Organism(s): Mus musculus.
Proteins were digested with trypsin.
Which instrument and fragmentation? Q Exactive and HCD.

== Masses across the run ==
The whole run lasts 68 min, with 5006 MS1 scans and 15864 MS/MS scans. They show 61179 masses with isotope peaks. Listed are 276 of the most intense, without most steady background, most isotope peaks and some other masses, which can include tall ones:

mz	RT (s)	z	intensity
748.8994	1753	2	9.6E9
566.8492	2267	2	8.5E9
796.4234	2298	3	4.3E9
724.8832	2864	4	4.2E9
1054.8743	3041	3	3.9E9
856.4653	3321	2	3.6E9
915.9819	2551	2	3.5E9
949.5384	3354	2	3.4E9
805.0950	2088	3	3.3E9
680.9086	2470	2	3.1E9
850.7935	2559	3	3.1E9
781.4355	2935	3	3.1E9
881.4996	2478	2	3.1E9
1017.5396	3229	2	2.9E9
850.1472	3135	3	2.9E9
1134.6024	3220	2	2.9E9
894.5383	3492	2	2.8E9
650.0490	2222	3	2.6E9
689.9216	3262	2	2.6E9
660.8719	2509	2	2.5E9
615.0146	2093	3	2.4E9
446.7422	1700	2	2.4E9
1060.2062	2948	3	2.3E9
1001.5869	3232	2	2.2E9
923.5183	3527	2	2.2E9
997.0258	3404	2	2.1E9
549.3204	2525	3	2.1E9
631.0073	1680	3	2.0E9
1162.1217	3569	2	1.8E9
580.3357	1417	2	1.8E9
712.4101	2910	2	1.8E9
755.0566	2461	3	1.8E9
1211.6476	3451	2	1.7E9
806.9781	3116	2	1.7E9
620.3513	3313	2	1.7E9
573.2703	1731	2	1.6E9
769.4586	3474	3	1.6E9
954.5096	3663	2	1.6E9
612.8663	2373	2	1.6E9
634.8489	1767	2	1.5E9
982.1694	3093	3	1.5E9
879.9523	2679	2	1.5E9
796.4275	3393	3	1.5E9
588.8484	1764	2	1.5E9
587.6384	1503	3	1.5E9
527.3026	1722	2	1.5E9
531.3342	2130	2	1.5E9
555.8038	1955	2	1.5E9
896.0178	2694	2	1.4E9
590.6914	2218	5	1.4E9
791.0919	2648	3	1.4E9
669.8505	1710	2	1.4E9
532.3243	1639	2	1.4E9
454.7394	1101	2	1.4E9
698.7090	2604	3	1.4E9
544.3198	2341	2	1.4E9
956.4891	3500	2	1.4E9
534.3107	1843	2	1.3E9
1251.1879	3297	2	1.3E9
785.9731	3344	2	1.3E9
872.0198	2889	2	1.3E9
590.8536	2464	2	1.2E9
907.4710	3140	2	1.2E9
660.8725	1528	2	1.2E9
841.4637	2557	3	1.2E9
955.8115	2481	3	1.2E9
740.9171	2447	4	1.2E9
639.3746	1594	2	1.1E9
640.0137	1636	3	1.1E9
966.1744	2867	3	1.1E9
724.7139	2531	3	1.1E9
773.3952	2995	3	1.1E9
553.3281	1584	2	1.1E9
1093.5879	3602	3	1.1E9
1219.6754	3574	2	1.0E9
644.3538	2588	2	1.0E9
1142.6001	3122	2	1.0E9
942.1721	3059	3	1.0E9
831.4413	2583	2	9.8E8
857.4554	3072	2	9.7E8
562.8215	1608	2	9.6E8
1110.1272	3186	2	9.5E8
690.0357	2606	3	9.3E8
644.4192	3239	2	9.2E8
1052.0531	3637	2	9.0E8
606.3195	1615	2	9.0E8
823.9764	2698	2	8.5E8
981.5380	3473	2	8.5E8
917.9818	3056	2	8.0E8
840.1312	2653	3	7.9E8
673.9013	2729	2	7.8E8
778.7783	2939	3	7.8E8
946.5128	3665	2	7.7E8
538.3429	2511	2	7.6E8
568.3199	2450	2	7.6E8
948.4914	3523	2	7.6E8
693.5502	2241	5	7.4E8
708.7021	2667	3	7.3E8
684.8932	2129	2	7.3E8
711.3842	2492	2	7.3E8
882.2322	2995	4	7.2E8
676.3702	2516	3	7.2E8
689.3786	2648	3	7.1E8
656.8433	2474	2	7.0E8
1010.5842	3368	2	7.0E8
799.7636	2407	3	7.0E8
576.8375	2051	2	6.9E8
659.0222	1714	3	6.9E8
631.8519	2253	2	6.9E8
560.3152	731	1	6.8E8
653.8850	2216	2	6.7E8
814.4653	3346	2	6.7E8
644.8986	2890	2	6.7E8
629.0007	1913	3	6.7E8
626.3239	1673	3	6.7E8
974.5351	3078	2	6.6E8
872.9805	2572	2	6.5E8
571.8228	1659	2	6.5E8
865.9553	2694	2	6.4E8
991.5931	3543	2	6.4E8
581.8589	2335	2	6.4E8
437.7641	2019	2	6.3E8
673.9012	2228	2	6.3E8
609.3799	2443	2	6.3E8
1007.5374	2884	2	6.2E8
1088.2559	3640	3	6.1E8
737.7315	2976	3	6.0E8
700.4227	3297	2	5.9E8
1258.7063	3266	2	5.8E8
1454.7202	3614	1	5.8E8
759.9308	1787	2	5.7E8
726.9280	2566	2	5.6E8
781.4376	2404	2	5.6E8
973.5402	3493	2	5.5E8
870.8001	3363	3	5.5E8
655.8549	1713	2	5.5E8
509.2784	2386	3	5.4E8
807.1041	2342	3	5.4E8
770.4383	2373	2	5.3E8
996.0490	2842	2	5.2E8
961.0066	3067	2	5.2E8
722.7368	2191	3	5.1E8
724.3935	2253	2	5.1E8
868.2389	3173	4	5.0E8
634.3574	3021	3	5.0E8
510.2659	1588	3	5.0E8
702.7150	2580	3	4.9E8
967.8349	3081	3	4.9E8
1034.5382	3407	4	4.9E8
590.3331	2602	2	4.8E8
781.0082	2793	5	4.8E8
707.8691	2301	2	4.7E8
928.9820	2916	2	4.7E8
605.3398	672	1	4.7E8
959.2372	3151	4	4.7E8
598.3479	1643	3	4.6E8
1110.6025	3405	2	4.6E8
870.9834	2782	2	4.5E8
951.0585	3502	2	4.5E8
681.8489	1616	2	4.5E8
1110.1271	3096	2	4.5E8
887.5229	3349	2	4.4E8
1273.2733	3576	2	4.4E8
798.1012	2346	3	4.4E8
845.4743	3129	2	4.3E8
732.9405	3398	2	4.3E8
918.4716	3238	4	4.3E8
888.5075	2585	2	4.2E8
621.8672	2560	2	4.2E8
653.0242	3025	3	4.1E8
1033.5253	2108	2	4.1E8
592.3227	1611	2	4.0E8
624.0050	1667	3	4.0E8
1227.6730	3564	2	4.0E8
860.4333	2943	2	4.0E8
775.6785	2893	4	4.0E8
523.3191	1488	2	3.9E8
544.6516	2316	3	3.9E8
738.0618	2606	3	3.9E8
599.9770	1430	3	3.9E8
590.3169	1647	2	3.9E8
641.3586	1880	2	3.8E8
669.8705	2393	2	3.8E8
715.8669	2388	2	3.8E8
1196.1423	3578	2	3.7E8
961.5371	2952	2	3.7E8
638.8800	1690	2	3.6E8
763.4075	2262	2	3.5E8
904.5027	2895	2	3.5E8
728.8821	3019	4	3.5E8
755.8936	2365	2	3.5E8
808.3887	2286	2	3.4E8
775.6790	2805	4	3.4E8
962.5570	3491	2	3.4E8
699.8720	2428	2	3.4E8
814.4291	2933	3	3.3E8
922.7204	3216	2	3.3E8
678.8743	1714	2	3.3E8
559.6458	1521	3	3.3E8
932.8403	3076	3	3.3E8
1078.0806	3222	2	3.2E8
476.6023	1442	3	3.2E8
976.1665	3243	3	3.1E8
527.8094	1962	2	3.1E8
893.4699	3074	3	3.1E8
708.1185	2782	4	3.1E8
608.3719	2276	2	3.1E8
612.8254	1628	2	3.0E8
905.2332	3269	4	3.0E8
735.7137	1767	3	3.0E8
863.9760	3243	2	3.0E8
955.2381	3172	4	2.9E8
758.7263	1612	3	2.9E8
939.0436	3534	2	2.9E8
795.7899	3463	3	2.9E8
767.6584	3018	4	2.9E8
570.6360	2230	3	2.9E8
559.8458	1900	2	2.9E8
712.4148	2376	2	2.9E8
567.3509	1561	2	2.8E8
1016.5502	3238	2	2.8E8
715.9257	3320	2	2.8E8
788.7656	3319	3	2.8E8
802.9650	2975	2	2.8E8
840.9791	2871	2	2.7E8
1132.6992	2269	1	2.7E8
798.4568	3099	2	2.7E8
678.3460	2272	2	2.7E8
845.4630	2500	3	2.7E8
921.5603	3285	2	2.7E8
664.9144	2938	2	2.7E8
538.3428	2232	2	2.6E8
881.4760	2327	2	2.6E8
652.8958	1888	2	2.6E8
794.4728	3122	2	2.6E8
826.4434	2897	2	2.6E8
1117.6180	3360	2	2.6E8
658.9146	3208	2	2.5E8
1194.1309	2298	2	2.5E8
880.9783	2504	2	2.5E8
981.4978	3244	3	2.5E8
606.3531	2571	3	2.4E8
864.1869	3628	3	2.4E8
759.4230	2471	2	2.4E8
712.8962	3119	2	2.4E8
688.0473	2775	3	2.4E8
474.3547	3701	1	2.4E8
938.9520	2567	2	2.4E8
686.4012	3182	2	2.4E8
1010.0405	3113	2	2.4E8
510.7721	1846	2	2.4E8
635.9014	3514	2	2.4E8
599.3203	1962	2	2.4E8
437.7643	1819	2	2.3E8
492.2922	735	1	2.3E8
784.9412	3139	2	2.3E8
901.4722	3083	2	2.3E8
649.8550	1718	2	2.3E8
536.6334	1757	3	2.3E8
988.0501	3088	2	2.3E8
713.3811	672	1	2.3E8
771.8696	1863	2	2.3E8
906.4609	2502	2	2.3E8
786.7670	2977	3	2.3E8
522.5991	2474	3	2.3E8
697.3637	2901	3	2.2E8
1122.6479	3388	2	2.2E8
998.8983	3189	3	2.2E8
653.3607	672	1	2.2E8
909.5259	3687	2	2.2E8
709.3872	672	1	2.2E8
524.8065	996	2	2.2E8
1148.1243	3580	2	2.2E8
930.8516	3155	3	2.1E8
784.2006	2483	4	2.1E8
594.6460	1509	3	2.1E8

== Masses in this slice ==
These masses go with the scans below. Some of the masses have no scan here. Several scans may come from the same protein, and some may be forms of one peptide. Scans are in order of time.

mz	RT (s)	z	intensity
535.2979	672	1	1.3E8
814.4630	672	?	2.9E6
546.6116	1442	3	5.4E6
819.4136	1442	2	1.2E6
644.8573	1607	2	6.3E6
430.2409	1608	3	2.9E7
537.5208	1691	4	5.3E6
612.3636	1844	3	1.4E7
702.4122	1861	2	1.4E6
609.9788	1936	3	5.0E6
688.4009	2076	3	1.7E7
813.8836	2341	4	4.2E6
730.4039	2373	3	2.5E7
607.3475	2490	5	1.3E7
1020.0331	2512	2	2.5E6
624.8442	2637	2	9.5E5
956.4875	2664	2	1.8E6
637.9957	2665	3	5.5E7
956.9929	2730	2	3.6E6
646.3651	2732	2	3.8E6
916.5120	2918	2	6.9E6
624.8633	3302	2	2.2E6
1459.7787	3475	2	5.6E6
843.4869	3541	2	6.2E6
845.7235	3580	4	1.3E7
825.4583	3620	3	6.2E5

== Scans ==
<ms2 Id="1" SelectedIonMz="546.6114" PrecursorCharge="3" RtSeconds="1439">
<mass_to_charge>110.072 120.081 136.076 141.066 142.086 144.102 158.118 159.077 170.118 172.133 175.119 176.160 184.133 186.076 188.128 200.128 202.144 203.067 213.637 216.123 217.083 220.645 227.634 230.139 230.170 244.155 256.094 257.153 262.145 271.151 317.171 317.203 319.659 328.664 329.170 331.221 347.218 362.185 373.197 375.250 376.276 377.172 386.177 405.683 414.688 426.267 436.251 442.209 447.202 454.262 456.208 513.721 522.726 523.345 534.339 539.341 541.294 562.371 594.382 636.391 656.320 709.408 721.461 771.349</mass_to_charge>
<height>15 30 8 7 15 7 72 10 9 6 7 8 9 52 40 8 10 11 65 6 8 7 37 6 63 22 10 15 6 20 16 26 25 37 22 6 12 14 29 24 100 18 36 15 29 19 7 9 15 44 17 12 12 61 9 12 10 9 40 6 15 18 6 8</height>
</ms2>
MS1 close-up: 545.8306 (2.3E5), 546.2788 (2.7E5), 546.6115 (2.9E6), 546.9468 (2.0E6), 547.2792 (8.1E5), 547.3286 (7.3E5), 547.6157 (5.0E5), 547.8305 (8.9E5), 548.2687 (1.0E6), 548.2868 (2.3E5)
Peak annotations: imm H at 110.072, imm F at 120.081, int. GT-H2O at 141.066, int. GT at 159.077, int. SD at 203.067, int. TD at 217.083, b2²⁺ at 227.634, cleaved tag at 230.170, b3-H2O²⁺ at 262.145, b3²⁺ at 271.151, b1 at 317.203, b4-H2O²⁺ at 319.659, b4²⁺ at 328.664, y1 at 376.276, b5-H2O²⁺ at 377.172, b5²⁺ at 386.177, b6-H2O²⁺ at 405.683, b6²⁺ at 414.688, a2 at 426.267, b2-H2O at 436.251, b2 at 454.262, b7-H2O²⁺ at 456.208, b8-H2O²⁺ at 513.721, b8²⁺ at 522.726, y2 at 523.345, b3 at 541.294, y3 at 594.382, b4 at 656.320, y4 at 709.408, b5 at 771.349
Peptide call: [TMT6plex]-SHSDN[Deamidated]GTDAFK[TMT6plex]
Probability correct: 99%
Runners-up: none found
Protein: Sorbin and SH3 domain-containing protein 2 (Sorbs2, Q3UTJ2)

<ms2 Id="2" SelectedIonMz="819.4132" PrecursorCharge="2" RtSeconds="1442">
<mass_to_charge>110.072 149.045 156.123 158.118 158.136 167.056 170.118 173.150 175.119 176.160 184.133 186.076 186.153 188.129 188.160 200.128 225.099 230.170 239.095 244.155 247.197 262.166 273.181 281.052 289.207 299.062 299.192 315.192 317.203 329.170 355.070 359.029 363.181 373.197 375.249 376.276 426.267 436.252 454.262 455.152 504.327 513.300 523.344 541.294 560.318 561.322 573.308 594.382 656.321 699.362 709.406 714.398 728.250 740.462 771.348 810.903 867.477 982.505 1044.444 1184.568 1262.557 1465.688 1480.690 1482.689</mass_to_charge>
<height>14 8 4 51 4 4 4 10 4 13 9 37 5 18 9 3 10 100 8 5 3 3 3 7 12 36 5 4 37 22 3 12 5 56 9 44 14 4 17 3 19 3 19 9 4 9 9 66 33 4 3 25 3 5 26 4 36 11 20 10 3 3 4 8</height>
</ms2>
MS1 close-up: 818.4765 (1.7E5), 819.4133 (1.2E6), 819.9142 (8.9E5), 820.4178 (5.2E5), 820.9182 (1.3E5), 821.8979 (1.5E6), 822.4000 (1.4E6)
Same neutral mass as scan 1, in a different charge state and at about the same time. The peaks in common include that scan's b2, b3, b4, b5, y1, y2, y3 and y4.
Peak annotations: imm H at 110.072, int. HS at 225.099, cleaved tag at 230.170, a1 at 289.207, b1 at 317.203, y1 at 376.276, a2 at 426.267, b2-H2O at 436.252, b2 at 454.262, int. HSDN[Deamidated] at 455.152, a3 at 513.300, y2 at 523.344, b3 at 541.294, y3 at 594.382, b4 at 656.321, y4 at 709.406, b5 at 771.348, p-NH3²⁺ at 810.903, y6 at 867.477, y7 at 982.505, b8 at 1044.444, y9 at 1184.568, b10 at 1262.557
Peptide call: [TMT6plex]-SHSDN[Deamidated]GTDAFK[TMT6plex]
Probability correct: 99%
Runners-up: none found
Protein: Sorbin and SH3 domain-containing protein 2 (Sorbs2, Q3UTJ2)

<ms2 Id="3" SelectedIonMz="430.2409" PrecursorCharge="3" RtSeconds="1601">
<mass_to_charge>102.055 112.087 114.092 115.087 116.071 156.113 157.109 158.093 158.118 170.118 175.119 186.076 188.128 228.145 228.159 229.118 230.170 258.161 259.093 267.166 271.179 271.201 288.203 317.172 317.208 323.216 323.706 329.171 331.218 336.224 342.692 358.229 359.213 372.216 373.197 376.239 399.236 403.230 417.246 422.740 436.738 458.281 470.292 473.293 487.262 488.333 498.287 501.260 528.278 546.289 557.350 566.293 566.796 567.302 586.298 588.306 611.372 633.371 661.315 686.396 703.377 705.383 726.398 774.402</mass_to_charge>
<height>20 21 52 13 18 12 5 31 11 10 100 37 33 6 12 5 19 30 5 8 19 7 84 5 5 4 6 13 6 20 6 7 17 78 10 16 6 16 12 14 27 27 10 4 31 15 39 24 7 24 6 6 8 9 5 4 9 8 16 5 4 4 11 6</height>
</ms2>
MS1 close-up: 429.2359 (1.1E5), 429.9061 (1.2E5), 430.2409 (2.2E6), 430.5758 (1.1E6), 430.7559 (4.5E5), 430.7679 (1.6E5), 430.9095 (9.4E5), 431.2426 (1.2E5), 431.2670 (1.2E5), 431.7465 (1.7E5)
Peak annotations: imm E at 102.055, imm R-NH3 at 112.087, y1-H2O at 157.109, y1-NH3 at 158.093, y1 at 175.119, int. LD at 229.118, cleaved tag at 230.170, b2²⁺ at 258.161, int. EE at 259.093, y2-NH3 at 271.179, y2 at 288.203, a1 at 331.218, b1 at 359.213, b4²⁺ at 372.216, y3-H2O at 399.236, y3 at 417.246, b5²⁺ at 436.738, b2-NH3 at 498.287, b6²⁺ at 501.260, y4-H2O at 528.278, y4 at 546.289, b3-NH3 at 611.372, y5 at 661.315, b4-NH3 at 726.398, y6 at 774.402
Peptide call: [TMT6plex]-ERLDEELR
Probability correct: 99%
Runners-up: none found
Protein: Mitochondrial import inner membrane translocase subunit TIM16 (Pam16, Q9CQV1)

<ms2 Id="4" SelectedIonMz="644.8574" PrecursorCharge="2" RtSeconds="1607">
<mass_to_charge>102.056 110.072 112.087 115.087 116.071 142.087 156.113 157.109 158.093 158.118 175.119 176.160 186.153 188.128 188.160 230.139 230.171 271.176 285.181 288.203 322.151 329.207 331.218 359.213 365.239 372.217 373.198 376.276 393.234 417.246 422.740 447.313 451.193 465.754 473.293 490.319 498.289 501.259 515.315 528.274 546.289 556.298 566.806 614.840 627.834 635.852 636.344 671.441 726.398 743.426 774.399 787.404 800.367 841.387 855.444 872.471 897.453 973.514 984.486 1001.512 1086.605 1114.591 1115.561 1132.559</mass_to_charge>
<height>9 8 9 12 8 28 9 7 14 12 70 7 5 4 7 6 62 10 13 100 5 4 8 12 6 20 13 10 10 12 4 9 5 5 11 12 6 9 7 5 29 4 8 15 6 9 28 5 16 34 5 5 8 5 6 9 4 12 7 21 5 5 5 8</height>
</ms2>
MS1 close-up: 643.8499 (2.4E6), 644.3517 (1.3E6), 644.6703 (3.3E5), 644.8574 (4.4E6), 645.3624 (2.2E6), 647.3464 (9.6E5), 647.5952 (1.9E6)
Same neutral mass as scan 3, at another charge and at about the same time. The peaks in common include scan 3's b1, b4²⁺, b6²⁺, y1, y2, y3, y4 and y6.
Peak annotations: imm E at 102.056, imm R-NH3 at 112.087, y1-H2O at 157.109, y1-NH3 at 158.093, y1 at 175.119, cleaved tag at 230.171, y2-NH3 at 271.176, y2 at 288.203, a1 at 331.218, b1 at 359.213, b4²⁺ at 372.217, y3 at 417.246, y7²⁺ at 465.754, b2-NH3 at 498.289, b6²⁺ at 501.259, b2 at 515.315, y4-H2O at 528.274, y4 at 546.289, p-H2O²⁺ at 635.852, p-NH3²⁺ at 636.344, b4-NH3 at 726.398, b4 at 743.426, y6 at 774.399, b5-NH3 at 855.444, b5 at 872.471, a6 at 973.514, b6-NH3 at 984.486, b6 at 1001.512, a7 at 1086.605, b7 at 1114.591
Peptide call: [TMT6plex]-ERLDEELR
Probability correct: 99%
Runners-up: none found
Protein: Mitochondrial import inner membrane translocase subunit TIM16 (Pam16, Q9CQV1)

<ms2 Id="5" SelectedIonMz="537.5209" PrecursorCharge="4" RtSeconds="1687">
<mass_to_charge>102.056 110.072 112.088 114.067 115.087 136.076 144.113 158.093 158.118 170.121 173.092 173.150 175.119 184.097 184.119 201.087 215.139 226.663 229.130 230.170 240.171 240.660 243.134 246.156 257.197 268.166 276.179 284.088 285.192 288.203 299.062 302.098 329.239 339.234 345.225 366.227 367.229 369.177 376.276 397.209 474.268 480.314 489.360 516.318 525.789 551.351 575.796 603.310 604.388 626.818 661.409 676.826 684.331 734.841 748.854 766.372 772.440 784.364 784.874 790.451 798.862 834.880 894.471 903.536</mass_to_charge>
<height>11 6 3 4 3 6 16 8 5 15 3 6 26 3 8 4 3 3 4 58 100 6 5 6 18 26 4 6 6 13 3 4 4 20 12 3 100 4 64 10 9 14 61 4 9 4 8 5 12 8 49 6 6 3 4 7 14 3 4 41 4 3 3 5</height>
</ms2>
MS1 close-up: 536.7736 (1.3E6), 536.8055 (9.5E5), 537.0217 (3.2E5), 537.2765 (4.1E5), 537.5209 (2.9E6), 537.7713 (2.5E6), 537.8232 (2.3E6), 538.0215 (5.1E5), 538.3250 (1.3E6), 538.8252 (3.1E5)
Peak annotations: nothing assigned
Peptide call: unassigned

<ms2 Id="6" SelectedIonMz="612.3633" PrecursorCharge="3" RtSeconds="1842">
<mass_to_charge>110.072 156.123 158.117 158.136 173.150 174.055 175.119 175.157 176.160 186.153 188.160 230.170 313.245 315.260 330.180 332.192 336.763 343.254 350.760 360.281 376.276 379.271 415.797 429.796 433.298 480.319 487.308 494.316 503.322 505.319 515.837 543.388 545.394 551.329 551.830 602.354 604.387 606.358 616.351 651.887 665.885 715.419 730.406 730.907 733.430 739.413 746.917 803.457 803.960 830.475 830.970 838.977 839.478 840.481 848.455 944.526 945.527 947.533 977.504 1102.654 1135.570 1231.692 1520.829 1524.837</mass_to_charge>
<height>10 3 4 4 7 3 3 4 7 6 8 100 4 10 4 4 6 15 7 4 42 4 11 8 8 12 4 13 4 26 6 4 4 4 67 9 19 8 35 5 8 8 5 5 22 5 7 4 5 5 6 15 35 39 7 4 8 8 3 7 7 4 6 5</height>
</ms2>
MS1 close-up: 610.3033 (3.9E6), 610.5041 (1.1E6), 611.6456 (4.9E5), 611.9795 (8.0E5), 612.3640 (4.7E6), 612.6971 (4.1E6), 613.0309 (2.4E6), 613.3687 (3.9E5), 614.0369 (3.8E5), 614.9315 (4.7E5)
Peak annotations: cleaved tag at 230.170, a1 at 315.260, b1 at 343.254, b2²⁺ at 350.760, y1 at 376.276, b3²⁺ at 379.271, b4²⁺ at 429.796, y2-H2O at 487.308, b5²⁺ at 494.316, y2 at 505.319, b6²⁺ at 551.830, y3 at 604.387, p-H2O³⁺ at 606.358, b7²⁺ at 616.351, b8²⁺ at 665.885, y4-H2O at 715.419, b9²⁺ at 730.406, b9²⁺ M+1 at 730.907, y4 at 733.430, y9²⁺ at 746.917, y5 at 848.455, y6 at 977.504, b6 at 1102.654, y8 at 1135.570, b7 at 1231.692
Peptide call: [TMT6plex]-LK[TMT6plex]GTEDEVEK[TMT6plex]
Probability correct: 99%
Runners-up: none found
Protein: Tropomyosin beta chain (Tpm2, P58774)

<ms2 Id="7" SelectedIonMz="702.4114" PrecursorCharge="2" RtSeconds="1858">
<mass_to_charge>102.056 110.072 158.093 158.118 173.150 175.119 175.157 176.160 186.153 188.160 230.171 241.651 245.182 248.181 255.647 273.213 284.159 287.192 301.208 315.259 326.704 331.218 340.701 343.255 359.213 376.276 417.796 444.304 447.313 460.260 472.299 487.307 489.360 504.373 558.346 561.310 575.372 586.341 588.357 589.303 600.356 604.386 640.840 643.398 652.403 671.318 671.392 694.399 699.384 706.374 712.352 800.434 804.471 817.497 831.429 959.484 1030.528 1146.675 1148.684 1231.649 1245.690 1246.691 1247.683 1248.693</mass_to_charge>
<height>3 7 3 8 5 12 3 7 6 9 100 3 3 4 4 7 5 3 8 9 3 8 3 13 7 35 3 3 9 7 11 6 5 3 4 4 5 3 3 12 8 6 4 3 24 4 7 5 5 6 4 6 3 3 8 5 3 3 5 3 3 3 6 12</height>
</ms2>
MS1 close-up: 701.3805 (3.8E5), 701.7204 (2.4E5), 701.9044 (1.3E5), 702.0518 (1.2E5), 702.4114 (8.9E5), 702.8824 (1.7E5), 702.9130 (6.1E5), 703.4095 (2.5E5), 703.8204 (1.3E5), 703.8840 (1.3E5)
Peak annotations: imm E at 102.056, cleaved tag at 230.171, a1 at 315.259, b1 at 343.255, y1 at 376.276, a2 at 444.304, b2 at 472.299, b3 at 600.356, y2 at 604.386, a4 at 643.398, b4 at 671.392, b5 at 800.434, y4 at 804.471
Peptide call: [TMT6plex]-LEQAEK[Succinyl]K[TMT6plex]
Probability correct: 90%
Runners-up: none found
Protein: Tropomyosin beta chain (Tpm2, P58774)

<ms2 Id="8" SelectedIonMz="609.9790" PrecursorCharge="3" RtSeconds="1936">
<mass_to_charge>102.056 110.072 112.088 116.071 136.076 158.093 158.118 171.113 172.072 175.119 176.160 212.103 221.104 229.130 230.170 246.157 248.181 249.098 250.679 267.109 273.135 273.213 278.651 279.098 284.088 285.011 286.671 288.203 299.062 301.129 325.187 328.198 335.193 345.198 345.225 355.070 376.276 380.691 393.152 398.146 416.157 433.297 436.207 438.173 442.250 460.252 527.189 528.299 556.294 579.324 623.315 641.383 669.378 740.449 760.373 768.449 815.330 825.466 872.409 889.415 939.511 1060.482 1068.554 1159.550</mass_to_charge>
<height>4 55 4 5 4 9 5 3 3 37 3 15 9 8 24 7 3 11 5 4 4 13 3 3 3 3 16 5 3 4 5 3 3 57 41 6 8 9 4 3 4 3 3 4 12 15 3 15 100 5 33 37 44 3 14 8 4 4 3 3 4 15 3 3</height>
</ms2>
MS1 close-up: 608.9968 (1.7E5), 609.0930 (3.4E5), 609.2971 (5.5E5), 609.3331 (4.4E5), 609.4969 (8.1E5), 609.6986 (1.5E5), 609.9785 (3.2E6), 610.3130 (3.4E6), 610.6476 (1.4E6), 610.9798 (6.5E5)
Peak annotations: imm E at 102.056, imm H at 110.072, imm R-NH3 at 112.088, imm Y at 136.076, y1-NH3 at 158.093, int. VA at 171.113, int. GN at 172.072, y1 at 175.119, int. PN at 212.103, y2-NH3 at 229.130, cleaved tag at 230.170, y2 at 246.157, int. EH-H2O at 249.098, int. EH at 267.109, int. HY-CO at 273.135, int. YD at 279.098, int. HY at 301.129, int. PNI at 325.187, y3-NH3 at 328.198, b1 at 345.198, y3 at 345.225, y6²⁺ at 380.691, int. HYD at 416.157, y7-H2O²⁺ at 436.207, int. GNEH at 438.173, b2 at 442.250, y4 at 460.252, a3 at 528.299, b3 at 556.294, y5 at 623.315, a4 at 641.383, b4 at 669.378, a5 at 740.449, y6 at 760.373, b5 at 768.449, b6 at 825.466, y7 at 889.415, b7 at 939.511, y9 at 1060.482, b8 at 1068.554, y10 at 1159.550
Peptide call: [TMT6plex]-DPNIVGNEHYDVAR
Probability correct: 99%
Runners-up: none found
Protein: ATP synthase F(1) complex catalytic subunit beta, mitochondrial (Atp5f1b, P56480)

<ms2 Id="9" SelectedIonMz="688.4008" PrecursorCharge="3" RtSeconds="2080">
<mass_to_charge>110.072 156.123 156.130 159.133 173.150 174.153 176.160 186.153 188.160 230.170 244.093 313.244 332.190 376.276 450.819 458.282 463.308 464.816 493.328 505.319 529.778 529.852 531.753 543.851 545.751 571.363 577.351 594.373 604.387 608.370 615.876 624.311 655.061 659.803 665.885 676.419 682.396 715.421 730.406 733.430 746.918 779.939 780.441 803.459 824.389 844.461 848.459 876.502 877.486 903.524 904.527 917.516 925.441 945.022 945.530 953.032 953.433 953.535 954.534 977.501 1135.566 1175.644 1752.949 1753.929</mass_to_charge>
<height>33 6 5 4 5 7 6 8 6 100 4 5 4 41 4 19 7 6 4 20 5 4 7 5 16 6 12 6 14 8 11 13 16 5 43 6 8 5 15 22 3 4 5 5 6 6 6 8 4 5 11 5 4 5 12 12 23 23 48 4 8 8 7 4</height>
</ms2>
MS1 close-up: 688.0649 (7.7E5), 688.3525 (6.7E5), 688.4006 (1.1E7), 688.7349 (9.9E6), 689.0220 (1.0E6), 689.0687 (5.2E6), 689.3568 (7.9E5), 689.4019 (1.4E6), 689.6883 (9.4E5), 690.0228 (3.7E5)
Relative to scan 6, this peptide measures about 228.11 Da heavier. The peaks in common include scan 6's y1, y2, y3, y4, y5, y6, y8 and y9²⁺. Shifted by that mass, divided by the ion's charge: that scan's b1 to 571.363 (b2 here), b2²⁺ to 464.816 (b3²⁺ here), b3²⁺ to 493.328 (b4²⁺ here), b4²⁺ to 543.851 (b5²⁺ here), b5²⁺ to 608.370 (b6²⁺ here).
Peak annotations: cleaved tag at 230.170, y1 at 376.276, b1 at 458.282, b3²⁺ at 464.816, b4²⁺ at 493.328, y2 at 505.319, b5²⁺ at 543.851, b2 at 571.363, y3 at 604.387, b6²⁺ at 608.370, b7²⁺ at 665.885, p-H2O³⁺ at 682.396, y4-H2O at 715.421, b8²⁺ at 730.406, y4 at 733.430, y9²⁺ at 746.918, b9²⁺ at 779.939, b9²⁺ M+1 at 780.441, y10²⁺ at 803.459, b10²⁺ at 844.461, y5 at 848.459, y6 at 977.501, y8 at 1135.566
Peptide call: [TMT6plex]-K[Succinyl]LK[TMT6plex]GTEDEVEK[TMT6plex]
Probability correct: 90%
Runners-up: none found
Protein: Tropomyosin beta chain (Tpm2, P58774)

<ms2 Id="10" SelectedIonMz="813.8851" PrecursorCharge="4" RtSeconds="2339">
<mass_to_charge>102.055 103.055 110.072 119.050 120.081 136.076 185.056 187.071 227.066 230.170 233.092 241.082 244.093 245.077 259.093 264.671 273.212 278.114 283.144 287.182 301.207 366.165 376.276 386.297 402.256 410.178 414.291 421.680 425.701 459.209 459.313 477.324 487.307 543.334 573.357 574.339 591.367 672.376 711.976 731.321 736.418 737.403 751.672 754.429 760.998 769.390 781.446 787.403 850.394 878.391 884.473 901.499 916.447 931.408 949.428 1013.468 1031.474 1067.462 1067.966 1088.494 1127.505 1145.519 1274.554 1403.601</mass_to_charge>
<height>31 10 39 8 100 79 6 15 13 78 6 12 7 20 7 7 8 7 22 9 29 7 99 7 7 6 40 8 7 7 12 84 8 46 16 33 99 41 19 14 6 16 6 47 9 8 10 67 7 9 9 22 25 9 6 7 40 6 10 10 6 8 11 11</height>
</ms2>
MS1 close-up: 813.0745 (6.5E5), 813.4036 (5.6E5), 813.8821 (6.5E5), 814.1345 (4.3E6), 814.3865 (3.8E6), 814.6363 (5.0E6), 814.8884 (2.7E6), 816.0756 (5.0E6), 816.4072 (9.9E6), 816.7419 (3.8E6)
Peak annotations: imm E at 102.055, imm H at 110.072, imm F at 120.081, imm Y at 136.076, int. GE at 187.071, int. ED-H2O at 227.066, cleaved tag at 230.170, int. EE-H2O at 241.082, int. GGE at 244.093, int. ED at 245.077, int. EE at 259.093, a1 at 273.212, int. YN at 278.114, y3-H2O²⁺ at 287.182, b1 at 301.207, y1 at 376.276, a2 at 386.297, int. HTGN at 410.178, b2 at 414.291, int. PSHH at 459.209, y2-H2O at 459.313, y2 at 477.324, b3 at 543.334, y3-H2O at 573.357, y3-NH3 at 574.339, y3 at 591.367, b4 at 672.376, b18³⁺ at 711.976, y4-H2O at 736.418, y4-NH3 at 737.403, y4 at 754.429, b19³⁺ at 760.998, b5-H2O at 769.390, b5 at 787.403, y5-NH3 at 884.473, y5 at 901.499, b6 at 916.447, b15²⁺ at 931.408, b7-H2O at 1013.468, b7 at 1031.474, b18²⁺ at 1067.462, b18²⁺ M+1 at 1067.966, b8 at 1088.494, b9-H2O at 1127.505, b9 at 1145.519, b10 at 1274.554, b11 at 1403.601
Peptide call: [TMT6plex]-ALEEDEDGGEEPSHHTGNFAFYNTK[TMT6plex]
Probability correct: 99%
Runners-up: none found
Protein: Kelch-like protein 30 (Klhl30, Q8C3F7)

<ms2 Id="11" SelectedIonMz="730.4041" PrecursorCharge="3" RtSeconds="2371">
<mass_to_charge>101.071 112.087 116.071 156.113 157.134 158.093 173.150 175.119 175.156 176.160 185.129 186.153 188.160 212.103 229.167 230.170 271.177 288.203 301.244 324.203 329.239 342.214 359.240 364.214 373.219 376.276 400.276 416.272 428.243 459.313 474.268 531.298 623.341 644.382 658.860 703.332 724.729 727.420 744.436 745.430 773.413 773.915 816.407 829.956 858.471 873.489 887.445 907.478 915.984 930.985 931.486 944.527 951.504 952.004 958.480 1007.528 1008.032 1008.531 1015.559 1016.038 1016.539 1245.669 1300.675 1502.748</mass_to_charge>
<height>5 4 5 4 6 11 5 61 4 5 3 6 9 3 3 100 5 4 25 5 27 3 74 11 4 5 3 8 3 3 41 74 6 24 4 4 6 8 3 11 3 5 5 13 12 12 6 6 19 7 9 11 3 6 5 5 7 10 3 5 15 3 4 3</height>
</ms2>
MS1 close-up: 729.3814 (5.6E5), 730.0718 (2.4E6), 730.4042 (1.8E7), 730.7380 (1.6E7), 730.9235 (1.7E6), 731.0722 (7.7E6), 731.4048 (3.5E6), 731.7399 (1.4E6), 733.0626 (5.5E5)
Peak annotations: imm Q at 101.071, imm R-NH3 at 112.087, int. AL-CO at 157.134, y1-NH3 at 158.093, y1 at 175.119, int. AL at 185.129, cleaved tag at 230.170, y2-NH3 at 271.177, y2 at 288.203, a1 at 301.244, b1 at 329.239, y3-NH3 at 342.214, y3 at 359.240, b2 at 416.272, y4 at 474.268, b3 at 531.298, y9²⁺ at 623.341, b4 at 644.382, y10²⁺ at 658.860, y6 at 703.332, p-NH3³⁺ at 724.729, b5-H2O at 727.420, b5 at 745.430, y12²⁺ at 773.413, y12²⁺ M+1 at 773.915, y13²⁺ at 829.956, b12²⁺ at 858.471, b6 at 873.489, b13-NH3²⁺ at 907.478, b13²⁺ at 915.984, y15²⁺ at 930.985, y15²⁺ M+1 at 931.486, b7 at 944.527, b14²⁺ at 951.504, b14²⁺ M+1 at 952.004, b8 at 1015.559, y9 at 1245.669
Peptide call: [TMT6plex]-VSDLTQAANK[TMT6plex]NN[Deamidated]DALR
Probability correct: 95%
Runners-up: none found
Protein: Desmin (Des, P31001)

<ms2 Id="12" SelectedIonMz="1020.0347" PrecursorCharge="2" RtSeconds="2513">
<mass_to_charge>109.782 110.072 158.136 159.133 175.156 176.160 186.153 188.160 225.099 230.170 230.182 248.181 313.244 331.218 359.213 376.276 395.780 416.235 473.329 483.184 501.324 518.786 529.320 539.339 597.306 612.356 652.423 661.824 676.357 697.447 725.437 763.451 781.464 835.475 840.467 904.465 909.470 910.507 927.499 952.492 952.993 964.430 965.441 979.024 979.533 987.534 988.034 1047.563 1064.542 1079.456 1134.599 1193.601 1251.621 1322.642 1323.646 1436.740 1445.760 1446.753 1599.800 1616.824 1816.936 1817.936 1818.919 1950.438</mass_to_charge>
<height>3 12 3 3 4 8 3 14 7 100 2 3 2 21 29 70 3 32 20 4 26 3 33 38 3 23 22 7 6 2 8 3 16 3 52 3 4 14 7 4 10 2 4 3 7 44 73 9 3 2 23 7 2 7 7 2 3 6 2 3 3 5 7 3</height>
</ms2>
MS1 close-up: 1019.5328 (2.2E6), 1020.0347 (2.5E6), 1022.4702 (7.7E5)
Peak annotations: imm H at 110.072, int. SH at 225.099, cleaved tag at 230.170, a1 at 331.218, b1 at 359.213, y1 at 376.276, b2 at 416.235, int. SHEE at 483.184, a3 at 501.324, b3 at 529.320, y2 at 539.339, b4-CH4SO at 612.356, y3 at 652.423, b4 at 676.357, b5-CH4SO at 725.437, y4-H2O at 763.451, y4 at 781.464, b6-CH4SO at 840.467, b6 at 904.465, y5 at 910.507, b7-CH4SO at 927.499, p-CH4SO²⁺ at 987.534, p-CH4SO²⁺ M+1 at 988.034, y6 at 1047.563, y7 at 1134.599, b9-CH4SO at 1193.601, b10-CH4SO at 1322.642, b10-CH4SO M+1 at 1323.646
Peptide call: [TMT6plex]-EGLM[Oxidation]LDSHEELYK[TMT6plex] picked at isotope +1
Probability correct: 99%
Runners-up: none found
Protein: Cytoplasmic dynein 1 heavy chain 1 (Dync1h1, Q9JHU4)

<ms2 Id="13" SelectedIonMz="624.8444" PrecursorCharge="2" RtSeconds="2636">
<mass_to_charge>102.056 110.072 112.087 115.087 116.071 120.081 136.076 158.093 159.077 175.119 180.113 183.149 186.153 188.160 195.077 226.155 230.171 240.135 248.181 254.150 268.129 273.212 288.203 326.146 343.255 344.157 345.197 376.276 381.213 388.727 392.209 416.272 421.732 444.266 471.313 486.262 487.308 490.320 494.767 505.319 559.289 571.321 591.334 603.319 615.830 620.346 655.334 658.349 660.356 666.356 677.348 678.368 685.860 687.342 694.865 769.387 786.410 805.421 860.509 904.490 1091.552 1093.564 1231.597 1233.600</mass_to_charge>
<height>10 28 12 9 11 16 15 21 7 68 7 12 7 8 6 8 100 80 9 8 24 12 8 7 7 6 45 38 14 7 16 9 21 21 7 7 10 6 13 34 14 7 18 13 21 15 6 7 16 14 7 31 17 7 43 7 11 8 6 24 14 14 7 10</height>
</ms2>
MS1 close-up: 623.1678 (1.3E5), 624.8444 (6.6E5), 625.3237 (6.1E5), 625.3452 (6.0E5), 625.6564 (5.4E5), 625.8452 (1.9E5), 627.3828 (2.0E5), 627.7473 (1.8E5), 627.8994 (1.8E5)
Peak annotations: imm E at 102.056, imm R-NH3 at 112.087, imm F at 120.081, y1-NH3 at 158.093, y1 at 175.119, cleaved tag at 230.171, y3-NH3 at 344.157, b1 at 345.197, a2 at 416.272, b2 at 444.266, y5 at 571.321, b3 at 591.334, y6 at 658.349, b4-H2O at 660.356, b4 at 678.368, y7 at 805.421, y8 at 904.490
Peptide call: [TMT6plex]-DVFSPIGER
Probability correct: 99%
Runners-up: none found
Protein: Puromycin-sensitive aminopeptidase (Npepps, Q11011)

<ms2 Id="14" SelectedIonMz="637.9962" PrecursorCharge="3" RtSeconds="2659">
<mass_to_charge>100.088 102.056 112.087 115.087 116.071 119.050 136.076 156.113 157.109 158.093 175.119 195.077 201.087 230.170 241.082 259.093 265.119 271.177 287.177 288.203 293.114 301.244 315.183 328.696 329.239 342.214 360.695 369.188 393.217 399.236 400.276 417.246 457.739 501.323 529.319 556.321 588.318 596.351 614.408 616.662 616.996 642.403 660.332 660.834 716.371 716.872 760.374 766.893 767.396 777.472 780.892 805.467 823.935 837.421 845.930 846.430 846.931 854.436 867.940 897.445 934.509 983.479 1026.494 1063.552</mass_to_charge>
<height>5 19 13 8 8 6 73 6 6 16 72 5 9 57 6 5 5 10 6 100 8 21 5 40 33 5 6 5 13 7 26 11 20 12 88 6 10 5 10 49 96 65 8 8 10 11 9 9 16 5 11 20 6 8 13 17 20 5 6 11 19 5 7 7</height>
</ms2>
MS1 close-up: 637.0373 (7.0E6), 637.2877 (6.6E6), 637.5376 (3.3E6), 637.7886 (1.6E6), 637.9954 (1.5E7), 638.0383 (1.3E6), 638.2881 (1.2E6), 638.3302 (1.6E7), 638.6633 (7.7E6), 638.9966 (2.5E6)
Peak annotations: imm E at 102.056, imm R-NH3 at 112.087, imm Y at 136.076, y1-H2O at 157.109, y1-NH3 at 158.093, y1 at 175.119, int. AE at 201.087, cleaved tag at 230.170, int. EE-H2O at 241.082, int. EE at 259.093, int. YE-CO at 265.119, y2-NH3 at 271.177, y4²⁺ at 287.177, y2 at 288.203, int. YE at 293.114, a1 at 301.244, y5-CH4SO²⁺ at 328.696, b1 at 329.239, y5²⁺ at 360.695, y3-H2O at 399.236, b2 at 400.276, y3 at 417.246, a3 at 501.323, b3 at 529.319, y4-NH3 at 556.321, a4 at 614.408, p-CH4SO³⁺ at 616.662, p-CH4SO³⁺ M+1 at 616.996, b4 at 642.403, a5 at 777.472, b5 at 805.467, b6 at 934.509, b7 at 1063.552
Peptide call: [TMT6plex]-VAELYEEEM[Oxidation]RELR
Probability correct: 99%
Runners-up: none found
Protein: Desmin (Des, P31001)

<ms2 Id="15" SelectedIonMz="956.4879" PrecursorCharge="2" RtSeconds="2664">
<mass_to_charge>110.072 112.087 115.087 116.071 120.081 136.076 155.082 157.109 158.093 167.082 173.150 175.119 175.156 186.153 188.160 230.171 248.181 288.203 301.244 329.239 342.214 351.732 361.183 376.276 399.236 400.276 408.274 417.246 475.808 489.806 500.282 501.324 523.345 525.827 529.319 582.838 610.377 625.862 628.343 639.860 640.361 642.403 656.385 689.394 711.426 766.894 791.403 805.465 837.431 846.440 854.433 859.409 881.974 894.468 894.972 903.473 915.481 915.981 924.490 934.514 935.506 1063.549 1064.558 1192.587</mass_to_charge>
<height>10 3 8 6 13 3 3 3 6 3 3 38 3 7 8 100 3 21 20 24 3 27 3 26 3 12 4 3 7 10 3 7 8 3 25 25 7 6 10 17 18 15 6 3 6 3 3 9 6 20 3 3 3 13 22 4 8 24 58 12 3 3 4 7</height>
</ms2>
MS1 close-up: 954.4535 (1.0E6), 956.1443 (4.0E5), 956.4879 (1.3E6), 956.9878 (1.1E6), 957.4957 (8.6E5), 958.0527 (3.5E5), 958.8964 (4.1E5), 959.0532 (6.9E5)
The same neutral mass as scan 14, at another charge and at about the same time. The peaks in common include that scan's b3, b4, b5, b6, b7, y1, y2 and y3.
Peak annotations: imm R-NH3 at 112.087, imm Y at 136.076, y1-H2O at 157.109, y1-NH3 at 158.093, y1 at 175.119, cleaved tag at 230.171, y2 at 288.203, a1 at 301.244, b1 at 329.239, y3-H2O at 399.236, b2 at 400.276, y3 at 417.246, a3 at 501.324, b3 at 529.319, b4 at 642.403, y5-CH4SO at 656.385, b5 at 805.465, p-CH4SO²⁺ at 924.490, b6 at 934.514, b7 at 1063.549, b7 M+1 at 1064.558, b8 at 1192.587
Peptide call: [TMT6plex]-VAELYEEEM[Oxidation]RELR
Probability correct: 99%
Runners-up: none found
Protein: Desmin (Des, P31001)

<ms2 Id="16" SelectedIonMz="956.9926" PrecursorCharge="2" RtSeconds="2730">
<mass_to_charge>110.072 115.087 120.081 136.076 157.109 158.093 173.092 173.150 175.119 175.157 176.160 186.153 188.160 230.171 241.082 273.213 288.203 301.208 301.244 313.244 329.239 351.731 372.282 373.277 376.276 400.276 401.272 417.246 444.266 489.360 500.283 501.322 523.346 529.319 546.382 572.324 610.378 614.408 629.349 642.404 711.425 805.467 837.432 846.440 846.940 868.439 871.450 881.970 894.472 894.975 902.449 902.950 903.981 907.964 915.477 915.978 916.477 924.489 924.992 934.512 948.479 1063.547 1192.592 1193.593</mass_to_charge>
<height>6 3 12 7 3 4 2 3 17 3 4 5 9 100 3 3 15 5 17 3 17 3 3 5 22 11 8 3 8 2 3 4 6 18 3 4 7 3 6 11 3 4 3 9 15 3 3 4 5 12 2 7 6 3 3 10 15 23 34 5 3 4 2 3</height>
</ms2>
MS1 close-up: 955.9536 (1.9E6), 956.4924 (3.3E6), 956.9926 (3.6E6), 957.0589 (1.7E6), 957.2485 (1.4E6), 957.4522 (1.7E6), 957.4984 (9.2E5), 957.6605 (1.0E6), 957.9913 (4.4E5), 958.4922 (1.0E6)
Peak annotations: imm Y at 136.076, y1-H2O at 157.109, y1-NH3 at 158.093, y1 at 175.119, cleaved tag at 230.171, y2 at 288.203, a1 at 301.244, b1 at 329.239, a2 at 372.282, b2 at 400.276, y3 at 417.246, a3 at 501.322, b3 at 529.319, a4 at 614.408, b4 at 642.404, b5 at 805.467, p-CH4SO²⁺ at 924.489, p-CH4SO²⁺ M+1 at 924.992, b6 at 934.512, b7 at 1063.547, b8 at 1192.592, b8 M+1 at 1193.593
Peptide call: [TMT6plex]-VAELYEEEM[Oxidation]RELR picked at isotope +1
Probability correct: 99%
Runners-up: none found
Protein: Desmin (Des, P31001)

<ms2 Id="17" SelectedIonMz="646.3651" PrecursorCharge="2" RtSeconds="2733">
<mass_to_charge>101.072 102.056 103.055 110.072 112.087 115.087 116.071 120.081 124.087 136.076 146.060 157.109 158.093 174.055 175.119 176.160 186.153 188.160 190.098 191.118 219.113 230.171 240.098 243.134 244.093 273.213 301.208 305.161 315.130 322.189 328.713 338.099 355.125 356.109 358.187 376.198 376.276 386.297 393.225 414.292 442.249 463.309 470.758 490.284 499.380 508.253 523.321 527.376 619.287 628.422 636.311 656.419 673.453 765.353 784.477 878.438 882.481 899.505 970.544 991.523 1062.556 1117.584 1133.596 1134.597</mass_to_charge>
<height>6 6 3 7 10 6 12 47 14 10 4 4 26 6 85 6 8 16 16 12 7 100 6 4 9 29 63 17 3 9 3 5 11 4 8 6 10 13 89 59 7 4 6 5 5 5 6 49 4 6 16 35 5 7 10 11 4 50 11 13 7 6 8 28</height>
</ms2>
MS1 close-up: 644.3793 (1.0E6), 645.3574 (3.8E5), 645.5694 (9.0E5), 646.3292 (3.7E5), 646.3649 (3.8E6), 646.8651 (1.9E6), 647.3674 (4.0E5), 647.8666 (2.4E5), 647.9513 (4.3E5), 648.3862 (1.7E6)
Peak annotations: imm Q at 101.072, imm E at 102.056, imm R-NH3 at 112.087, imm F at 120.081, y1-H2O at 157.109, y1-NH3 at 158.093, y1 at 175.119, int. AF-CO at 191.118, int. AF at 219.113, cleaved tag at 230.171, int. LE at 243.134, int. QD at 244.093, a1 at 273.213, b1 at 301.208, y2-NH3 at 305.161, int. QDA at 315.130, y2 at 322.189, y3-NH3 at 376.198, a2 at 386.297, y3 at 393.225, b2 at 414.292, a3 at 499.380, y4 at 508.253, b3 at 527.376, y5-NH3 at 619.287, a4 at 628.422, y5 at 636.311, b4 at 656.419, y6 at 765.353, b5 at 784.477, y7 at 878.438, b6-NH3 at 882.481, b6 at 899.505, b7 at 970.544, y8 at 991.523
Peptide call: [TMT6plex]-ALLEQDAFR
Probability correct: 99%
Runners-up: none found
Protein: Ankyrin repeat and BTB/POZ domain-containing protein 2 (Abtb2, Q7TQI7)

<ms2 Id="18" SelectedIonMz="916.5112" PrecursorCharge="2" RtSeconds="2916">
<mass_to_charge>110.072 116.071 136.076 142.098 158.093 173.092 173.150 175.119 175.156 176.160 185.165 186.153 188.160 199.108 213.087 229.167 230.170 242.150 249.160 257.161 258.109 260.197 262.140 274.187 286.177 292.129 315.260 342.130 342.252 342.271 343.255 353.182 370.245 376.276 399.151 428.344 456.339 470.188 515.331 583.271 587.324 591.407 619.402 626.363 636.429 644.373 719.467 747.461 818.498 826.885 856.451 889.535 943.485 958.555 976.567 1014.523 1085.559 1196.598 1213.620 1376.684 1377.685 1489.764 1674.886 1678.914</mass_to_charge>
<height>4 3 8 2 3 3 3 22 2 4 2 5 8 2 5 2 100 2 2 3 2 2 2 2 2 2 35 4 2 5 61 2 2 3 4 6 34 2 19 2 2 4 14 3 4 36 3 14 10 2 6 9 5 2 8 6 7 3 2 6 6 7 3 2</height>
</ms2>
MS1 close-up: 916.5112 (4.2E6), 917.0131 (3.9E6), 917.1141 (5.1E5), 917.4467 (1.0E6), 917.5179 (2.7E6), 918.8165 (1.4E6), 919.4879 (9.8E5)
Peak annotations: imm Y at 136.076, y1-NH3 at 158.093, y1 at 175.119, int. PD at 213.087, cleaved tag at 230.170, int. GAL at 242.150, y2-NH3 at 257.161, int. EGA at 258.109, y2 at 274.187, int. YQ at 292.129, a1 at 315.260, int. PDE at 342.130, b1 at 343.255, y3-NH3 at 370.245, int. PDEG at 399.151, a2 at 428.344, b2 at 456.339, int. PDEGA at 470.188, y5 at 515.331, int. PDEGAL at 583.271, a3 at 591.407, b3 at 619.402, y6-H2O at 626.363, y6 at 644.373, a4 at 719.467, b4 at 747.461, b5 at 818.498, y8 at 856.451, b6 at 889.535, y9 at 943.485, b7-H2O at 958.555, b7 at 976.567, y10 at 1014.523, y11 at 1085.559, y12-NH3 at 1196.598, y12 at 1213.620, y13 at 1376.684, y13 M+1 at 1377.685, y14 at 1489.764
Peptide call: [TMT6plex]-IIYQAASPDEGALVR
Probability correct: 99%
Runners-up: none found
Protein: Phospholipid-transporting ATPase IA (Atp8a1, P70704)

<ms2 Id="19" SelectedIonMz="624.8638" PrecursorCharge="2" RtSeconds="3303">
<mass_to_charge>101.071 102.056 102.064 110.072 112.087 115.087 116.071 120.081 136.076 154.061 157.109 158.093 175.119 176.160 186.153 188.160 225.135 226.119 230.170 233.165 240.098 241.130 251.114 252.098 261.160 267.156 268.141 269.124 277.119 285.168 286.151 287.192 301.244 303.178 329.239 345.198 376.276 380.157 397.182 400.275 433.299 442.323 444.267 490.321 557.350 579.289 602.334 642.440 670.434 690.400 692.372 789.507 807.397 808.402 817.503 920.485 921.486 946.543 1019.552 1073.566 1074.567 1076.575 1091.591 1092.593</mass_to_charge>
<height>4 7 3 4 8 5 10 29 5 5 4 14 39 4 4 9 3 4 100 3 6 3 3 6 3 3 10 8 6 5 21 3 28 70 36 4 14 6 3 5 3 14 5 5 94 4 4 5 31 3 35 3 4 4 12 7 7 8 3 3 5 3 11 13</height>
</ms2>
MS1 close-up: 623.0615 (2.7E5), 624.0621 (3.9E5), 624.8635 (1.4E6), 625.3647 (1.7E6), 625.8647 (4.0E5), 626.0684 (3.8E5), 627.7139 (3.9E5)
Peak annotations: imm Q at 101.071, imm E at 102.056, imm R-NH3 at 112.087, imm F at 120.081, y1-H2O at 157.109, y1-NH3 at 158.093, y1 at 175.119, cleaved tag at 230.170, int. IF-CO at 233.165, int. IF at 261.160, int. FE at 277.119, y2-H2O at 285.168, y2-NH3 at 286.151, a1 at 301.244, y2 at 303.178, b1 at 329.239, b2 at 442.323, b3 at 557.350, y4 at 579.289, a4 at 642.440, b4 at 670.434, y5 at 692.372, a5 at 789.507, y6 at 807.397, y6 M+1 at 808.402, b5 at 817.503, y7 at 920.485, y7 M+1 at 921.486, b6 at 946.543
Peptide call: [TMT6plex]-VLDIFEQR
Probability correct: 99%
Runners-up: none found
Protein: Rho guanine nucleotide exchange factor 40 (Arhgef40, Q3UPH7)

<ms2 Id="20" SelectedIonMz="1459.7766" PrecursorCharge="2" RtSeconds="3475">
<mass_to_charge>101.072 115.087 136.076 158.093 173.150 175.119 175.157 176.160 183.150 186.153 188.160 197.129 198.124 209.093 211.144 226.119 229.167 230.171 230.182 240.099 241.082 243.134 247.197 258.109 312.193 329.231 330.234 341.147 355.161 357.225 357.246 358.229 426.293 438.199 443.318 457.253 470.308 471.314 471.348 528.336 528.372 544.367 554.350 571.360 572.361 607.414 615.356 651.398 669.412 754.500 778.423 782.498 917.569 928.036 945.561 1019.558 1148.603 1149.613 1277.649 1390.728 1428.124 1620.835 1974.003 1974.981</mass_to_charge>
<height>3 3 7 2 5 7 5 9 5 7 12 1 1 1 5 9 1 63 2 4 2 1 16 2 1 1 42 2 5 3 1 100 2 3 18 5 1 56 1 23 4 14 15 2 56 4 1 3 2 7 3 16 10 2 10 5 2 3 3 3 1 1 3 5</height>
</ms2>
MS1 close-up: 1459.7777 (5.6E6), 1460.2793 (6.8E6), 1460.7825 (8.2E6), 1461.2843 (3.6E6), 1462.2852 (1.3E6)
Peak annotations: imm Q at 101.072, imm Y at 136.076, y1-NH3 at 158.093, y1 at 175.119, int. PL-CO at 183.150, int. PQ-CO at 198.124, int. PL at 211.144, int. PQ at 226.119, cleaved tag at 230.171, int. QE-H2O at 240.099, int. LE at 243.134, int. QE at 258.109, int. LTP at 312.193, a1 at 330.234, int. PQE at 355.161, b1 at 358.229, a2 at 443.318, b2 at 471.314, a3 at 544.367, b3-H2O at 554.350, b3 at 572.361, y5 at 615.356, b4-H2O at 651.398, b4 at 669.412, a5 at 754.500, y6 at 778.423, b5 at 782.498, a6 at 917.569, b6 at 945.561, y8 at 1019.558, y9 at 1148.603, y10 at 1277.649, y11 at 1390.728, y16 at 1974.003
Peptide call: [TMT6plex]-QLTPLYPQETQLEEQLYQQALR
Probability correct: 99%
Runners-up: none found
Protein: Serine--tRNA ligase, mitochondrial (Sars2, Q9JJL8)

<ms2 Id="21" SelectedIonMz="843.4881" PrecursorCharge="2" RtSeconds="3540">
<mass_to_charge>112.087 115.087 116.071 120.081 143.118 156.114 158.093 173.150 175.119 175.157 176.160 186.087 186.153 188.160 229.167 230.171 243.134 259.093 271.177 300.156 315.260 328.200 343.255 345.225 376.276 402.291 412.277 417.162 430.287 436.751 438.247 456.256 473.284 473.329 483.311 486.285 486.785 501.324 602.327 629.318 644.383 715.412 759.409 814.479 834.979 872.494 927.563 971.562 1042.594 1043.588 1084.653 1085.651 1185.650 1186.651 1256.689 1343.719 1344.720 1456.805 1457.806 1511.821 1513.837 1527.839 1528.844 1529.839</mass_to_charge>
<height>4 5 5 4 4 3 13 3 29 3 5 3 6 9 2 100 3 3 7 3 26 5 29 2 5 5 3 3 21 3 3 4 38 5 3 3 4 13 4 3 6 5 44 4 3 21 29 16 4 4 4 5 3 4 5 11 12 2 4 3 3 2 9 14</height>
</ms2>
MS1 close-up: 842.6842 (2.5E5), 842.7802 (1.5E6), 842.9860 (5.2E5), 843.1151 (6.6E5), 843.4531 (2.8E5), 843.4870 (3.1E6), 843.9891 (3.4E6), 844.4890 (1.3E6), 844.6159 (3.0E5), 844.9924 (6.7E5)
Peak annotations: imm R-NH3 at 112.087, y1-NH3 at 158.093, y1 at 175.119, int. GAG at 186.087, cleaved tag at 230.171, int. LE at 243.134, int. E[Methyl]D at 259.093, y2-NH3 at 271.177, int. LEG at 300.156, a1 at 315.260, y3-NH3 at 328.200, b1 at 343.255, y3 at 345.225, a2 at 402.291, b2-H2O at 412.277, int. SAE[Methyl]D at 417.162, b2 at 430.287, y5-NH3 at 456.256, y5 at 473.284, a3 at 473.329, b3-H2O at 483.311, b3 at 501.324, y6 at 602.327, b4 at 644.383, y7 at 715.412, b5 at 759.409, y8 at 814.479, p-NH3²⁺ at 834.979, b6 at 872.494, y9 at 927.563, b7 at 971.562, y10 at 1042.594, b8 at 1084.653, b8 M+1 at 1085.651, y11 at 1185.650, y12 at 1256.689, y13 at 1343.719, y13 M+1 at 1344.720
Peptide call: [TMT6plex]-LSAE[Methyl]DLVLEGAGLR
Probability correct: 90%
Runners-up: none found
Protein: Laminin subunit gamma-1 (Lamc1, P02468)

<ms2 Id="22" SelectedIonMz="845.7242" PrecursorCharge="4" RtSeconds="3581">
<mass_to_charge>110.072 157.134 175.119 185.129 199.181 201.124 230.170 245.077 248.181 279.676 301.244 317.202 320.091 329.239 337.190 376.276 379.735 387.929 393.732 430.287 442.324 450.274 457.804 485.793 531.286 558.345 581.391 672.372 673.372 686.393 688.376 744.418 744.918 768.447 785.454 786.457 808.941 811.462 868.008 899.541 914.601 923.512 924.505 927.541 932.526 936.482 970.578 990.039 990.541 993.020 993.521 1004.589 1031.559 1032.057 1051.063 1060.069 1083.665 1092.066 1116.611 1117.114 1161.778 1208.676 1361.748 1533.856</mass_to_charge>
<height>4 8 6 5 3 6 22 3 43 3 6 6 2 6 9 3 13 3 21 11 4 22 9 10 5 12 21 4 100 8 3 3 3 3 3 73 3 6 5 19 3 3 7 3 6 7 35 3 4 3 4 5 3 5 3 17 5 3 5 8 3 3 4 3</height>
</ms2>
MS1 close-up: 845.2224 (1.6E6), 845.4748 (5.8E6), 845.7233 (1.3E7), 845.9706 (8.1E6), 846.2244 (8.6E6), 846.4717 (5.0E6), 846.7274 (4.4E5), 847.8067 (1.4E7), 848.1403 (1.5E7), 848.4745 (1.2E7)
Peak annotations: int. IA-CO at 157.134, y1 at 175.119, int. IA at 185.129, int. LS at 201.124, cleaved tag at 230.170, int. DE at 245.077, b1 at 317.202, int. GM[Oxidation]D at 320.091, b2 at 430.287, b3 at 558.345, b4 at 673.372, b5-H2O at 768.447, b5 at 786.457, b6 at 899.541, b7 at 970.578, b8 at 1083.665
Peptide call: [TMT6plex]-SLQDIIAILGM[Oxidation]DELSEEDK[TMT6plex]LTVSRAR picked at isotope +3
Probability correct: 90%
Runners-up: none found
Protein: ATP synthase F(1) complex catalytic subunit beta, mitochondrial (Atp5f1b, P56480)

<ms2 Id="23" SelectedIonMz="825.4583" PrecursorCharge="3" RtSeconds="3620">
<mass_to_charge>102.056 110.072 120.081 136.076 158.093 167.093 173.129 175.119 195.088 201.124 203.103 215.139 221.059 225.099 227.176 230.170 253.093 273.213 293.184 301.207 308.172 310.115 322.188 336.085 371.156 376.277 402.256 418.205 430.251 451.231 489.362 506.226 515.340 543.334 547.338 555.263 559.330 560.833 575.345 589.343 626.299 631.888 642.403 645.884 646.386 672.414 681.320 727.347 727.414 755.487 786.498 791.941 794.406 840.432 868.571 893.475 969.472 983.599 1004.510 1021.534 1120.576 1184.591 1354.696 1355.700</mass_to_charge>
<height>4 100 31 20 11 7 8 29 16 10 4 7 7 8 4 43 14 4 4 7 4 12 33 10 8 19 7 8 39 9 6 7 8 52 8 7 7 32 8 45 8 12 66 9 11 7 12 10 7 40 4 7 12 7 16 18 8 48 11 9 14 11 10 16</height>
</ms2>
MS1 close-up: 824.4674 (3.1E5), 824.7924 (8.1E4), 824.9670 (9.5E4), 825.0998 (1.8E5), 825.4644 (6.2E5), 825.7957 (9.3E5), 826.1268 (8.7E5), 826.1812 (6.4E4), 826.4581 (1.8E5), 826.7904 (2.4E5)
Peak annotations: imm E at 102.056, imm H at 110.072, imm F at 120.081, imm Y at 136.076, y1-NH3 at 158.093, int. HG-CO at 167.093, y1 at 175.119, int. HG at 195.088, int. LT at 215.139, int. DH-CO at 225.099, int. LL at 227.176, cleaved tag at 230.170, int. DH at 253.093, a1 at 273.213, b1 at 301.207, int. HGL at 308.172, int. DHG at 310.115, y2 at 322.188, a2 at 402.256, b2 at 430.251, y3 at 451.231, a3 at 515.340, b3 at 543.334, b8²⁺ at 560.833, b9²⁺ at 589.343, b4 at 642.403, b10²⁺ at 645.884, b10²⁺ M+1 at 646.386, y5 at 681.320, b11²⁺ at 727.414, b5 at 755.487, y6 at 794.406, b6 at 868.571, y7 at 893.475, b7 at 983.599, y8-NH3 at 1004.510, y8 at 1021.534, y9 at 1184.591, y11 at 1354.696, y11 M+1 at 1355.700
Peptide call: [TMT6plex]-AEIVLLDHGLYQVLTEEFR
Probability correct: 99%
Runners-up: none found
Protein: AarF domain-containing protein kinase 1 (Adck1, Q9D0L4)

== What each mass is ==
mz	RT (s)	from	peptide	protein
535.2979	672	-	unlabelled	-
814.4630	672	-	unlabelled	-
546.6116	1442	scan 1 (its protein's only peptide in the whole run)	[TMT6plex]-SHSDN[Deamidated]GTDAFK[TMT6plex]	Sorbs2 (rests on one peptide)
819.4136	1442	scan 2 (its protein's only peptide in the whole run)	[TMT6plex]-SHSDN[Deamidated]GTDAFK[TMT6plex]	Sorbs2 (rests on one peptide)
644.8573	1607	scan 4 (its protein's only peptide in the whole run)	[TMT6plex]-ERLDEELR	Pam16 (rests on one peptide)
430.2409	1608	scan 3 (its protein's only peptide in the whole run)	[TMT6plex]-ERLDEELR	Pam16 (rests on one peptide)
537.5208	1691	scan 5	unlabelled	-
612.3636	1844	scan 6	[TMT6plex]-LK[TMT6plex]GTEDEVEK[TMT6plex]	Tpm2
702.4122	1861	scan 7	[TMT6plex]-LEQAEK[Succinyl]K[TMT6plex]	Tpm2
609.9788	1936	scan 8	[TMT6plex]-DPNIVGNEHYDVAR	Atp5f1b
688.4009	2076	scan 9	[TMT6plex]-K[Succinyl]LK[TMT6plex]GTEDEVEK[TMT6plex]	Tpm2
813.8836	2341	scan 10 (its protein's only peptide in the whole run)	[TMT6plex]-ALEEDEDGGEEPSHHTGNFAFYNTK[TMT6plex]	Klhl30 (rests on one peptide)
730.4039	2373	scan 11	[TMT6plex]-VSDLTQAANK[TMT6plex]NN[Deamidated]DALR	Des
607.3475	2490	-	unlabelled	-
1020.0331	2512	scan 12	[TMT6plex]-EGLM[Oxidation]LDSHEELYK[TMT6plex] picked at isotope +1	Dync1h1
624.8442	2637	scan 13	[TMT6plex]-DVFSPIGER	Npepps
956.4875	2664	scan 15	[TMT6plex]-VAELYEEEM[Oxidation]RELR	Des
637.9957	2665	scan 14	[TMT6plex]-VAELYEEEM[Oxidation]RELR	Des
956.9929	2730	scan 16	[TMT6plex]-VAELYEEEM[Oxidation]RELR picked at isotope +1	Des
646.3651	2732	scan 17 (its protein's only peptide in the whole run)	[TMT6plex]-ALLEQDAFR	Abtb2 (rests on one peptide)
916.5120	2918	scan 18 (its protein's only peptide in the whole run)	[TMT6plex]-IIYQAASPDEGALVR	Atp8a1 (rests on one peptide)
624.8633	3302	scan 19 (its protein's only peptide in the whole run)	[TMT6plex]-VLDIFEQR	Arhgef40 (rests on one peptide)
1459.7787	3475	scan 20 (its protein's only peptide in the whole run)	[TMT6plex]-QLTPLYPQETQLEEQLYQQALR	Sars2 (rests on one peptide)
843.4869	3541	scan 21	[TMT6plex]-LSAE[Methyl]DLVLEGAGLR	Lamc1
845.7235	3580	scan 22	[TMT6plex]-SLQDIIAILGM[Oxidation]DELSEEDK[TMT6plex]LTVSRAR picked at isotope +3	Atp5f1b
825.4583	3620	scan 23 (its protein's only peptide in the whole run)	[TMT6plex]-AEIVLLDHGLYQVLTEEFR	Adck1 (rests on one peptide)

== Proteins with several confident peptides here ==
- Scans 6, 7 and 9: 3 peptides of Tropomyosin beta chain (Tpm2, P58774). These scans cover residues 49-59 and 71-77 of its 284 residues.
- Scans 8 and 22: 2 peptides of ATP synthase F(1) complex catalytic subunit beta, mitochondrial (Atp5f1b, P56480). These scans cover residues 409-422 and 433-458 of its 529 residues.
- Scans 11, 14, 15 and 16: 2 peptides of Desmin (Des, P31001). These scans cover residues 150-162 and 299-314 of its 469 residues.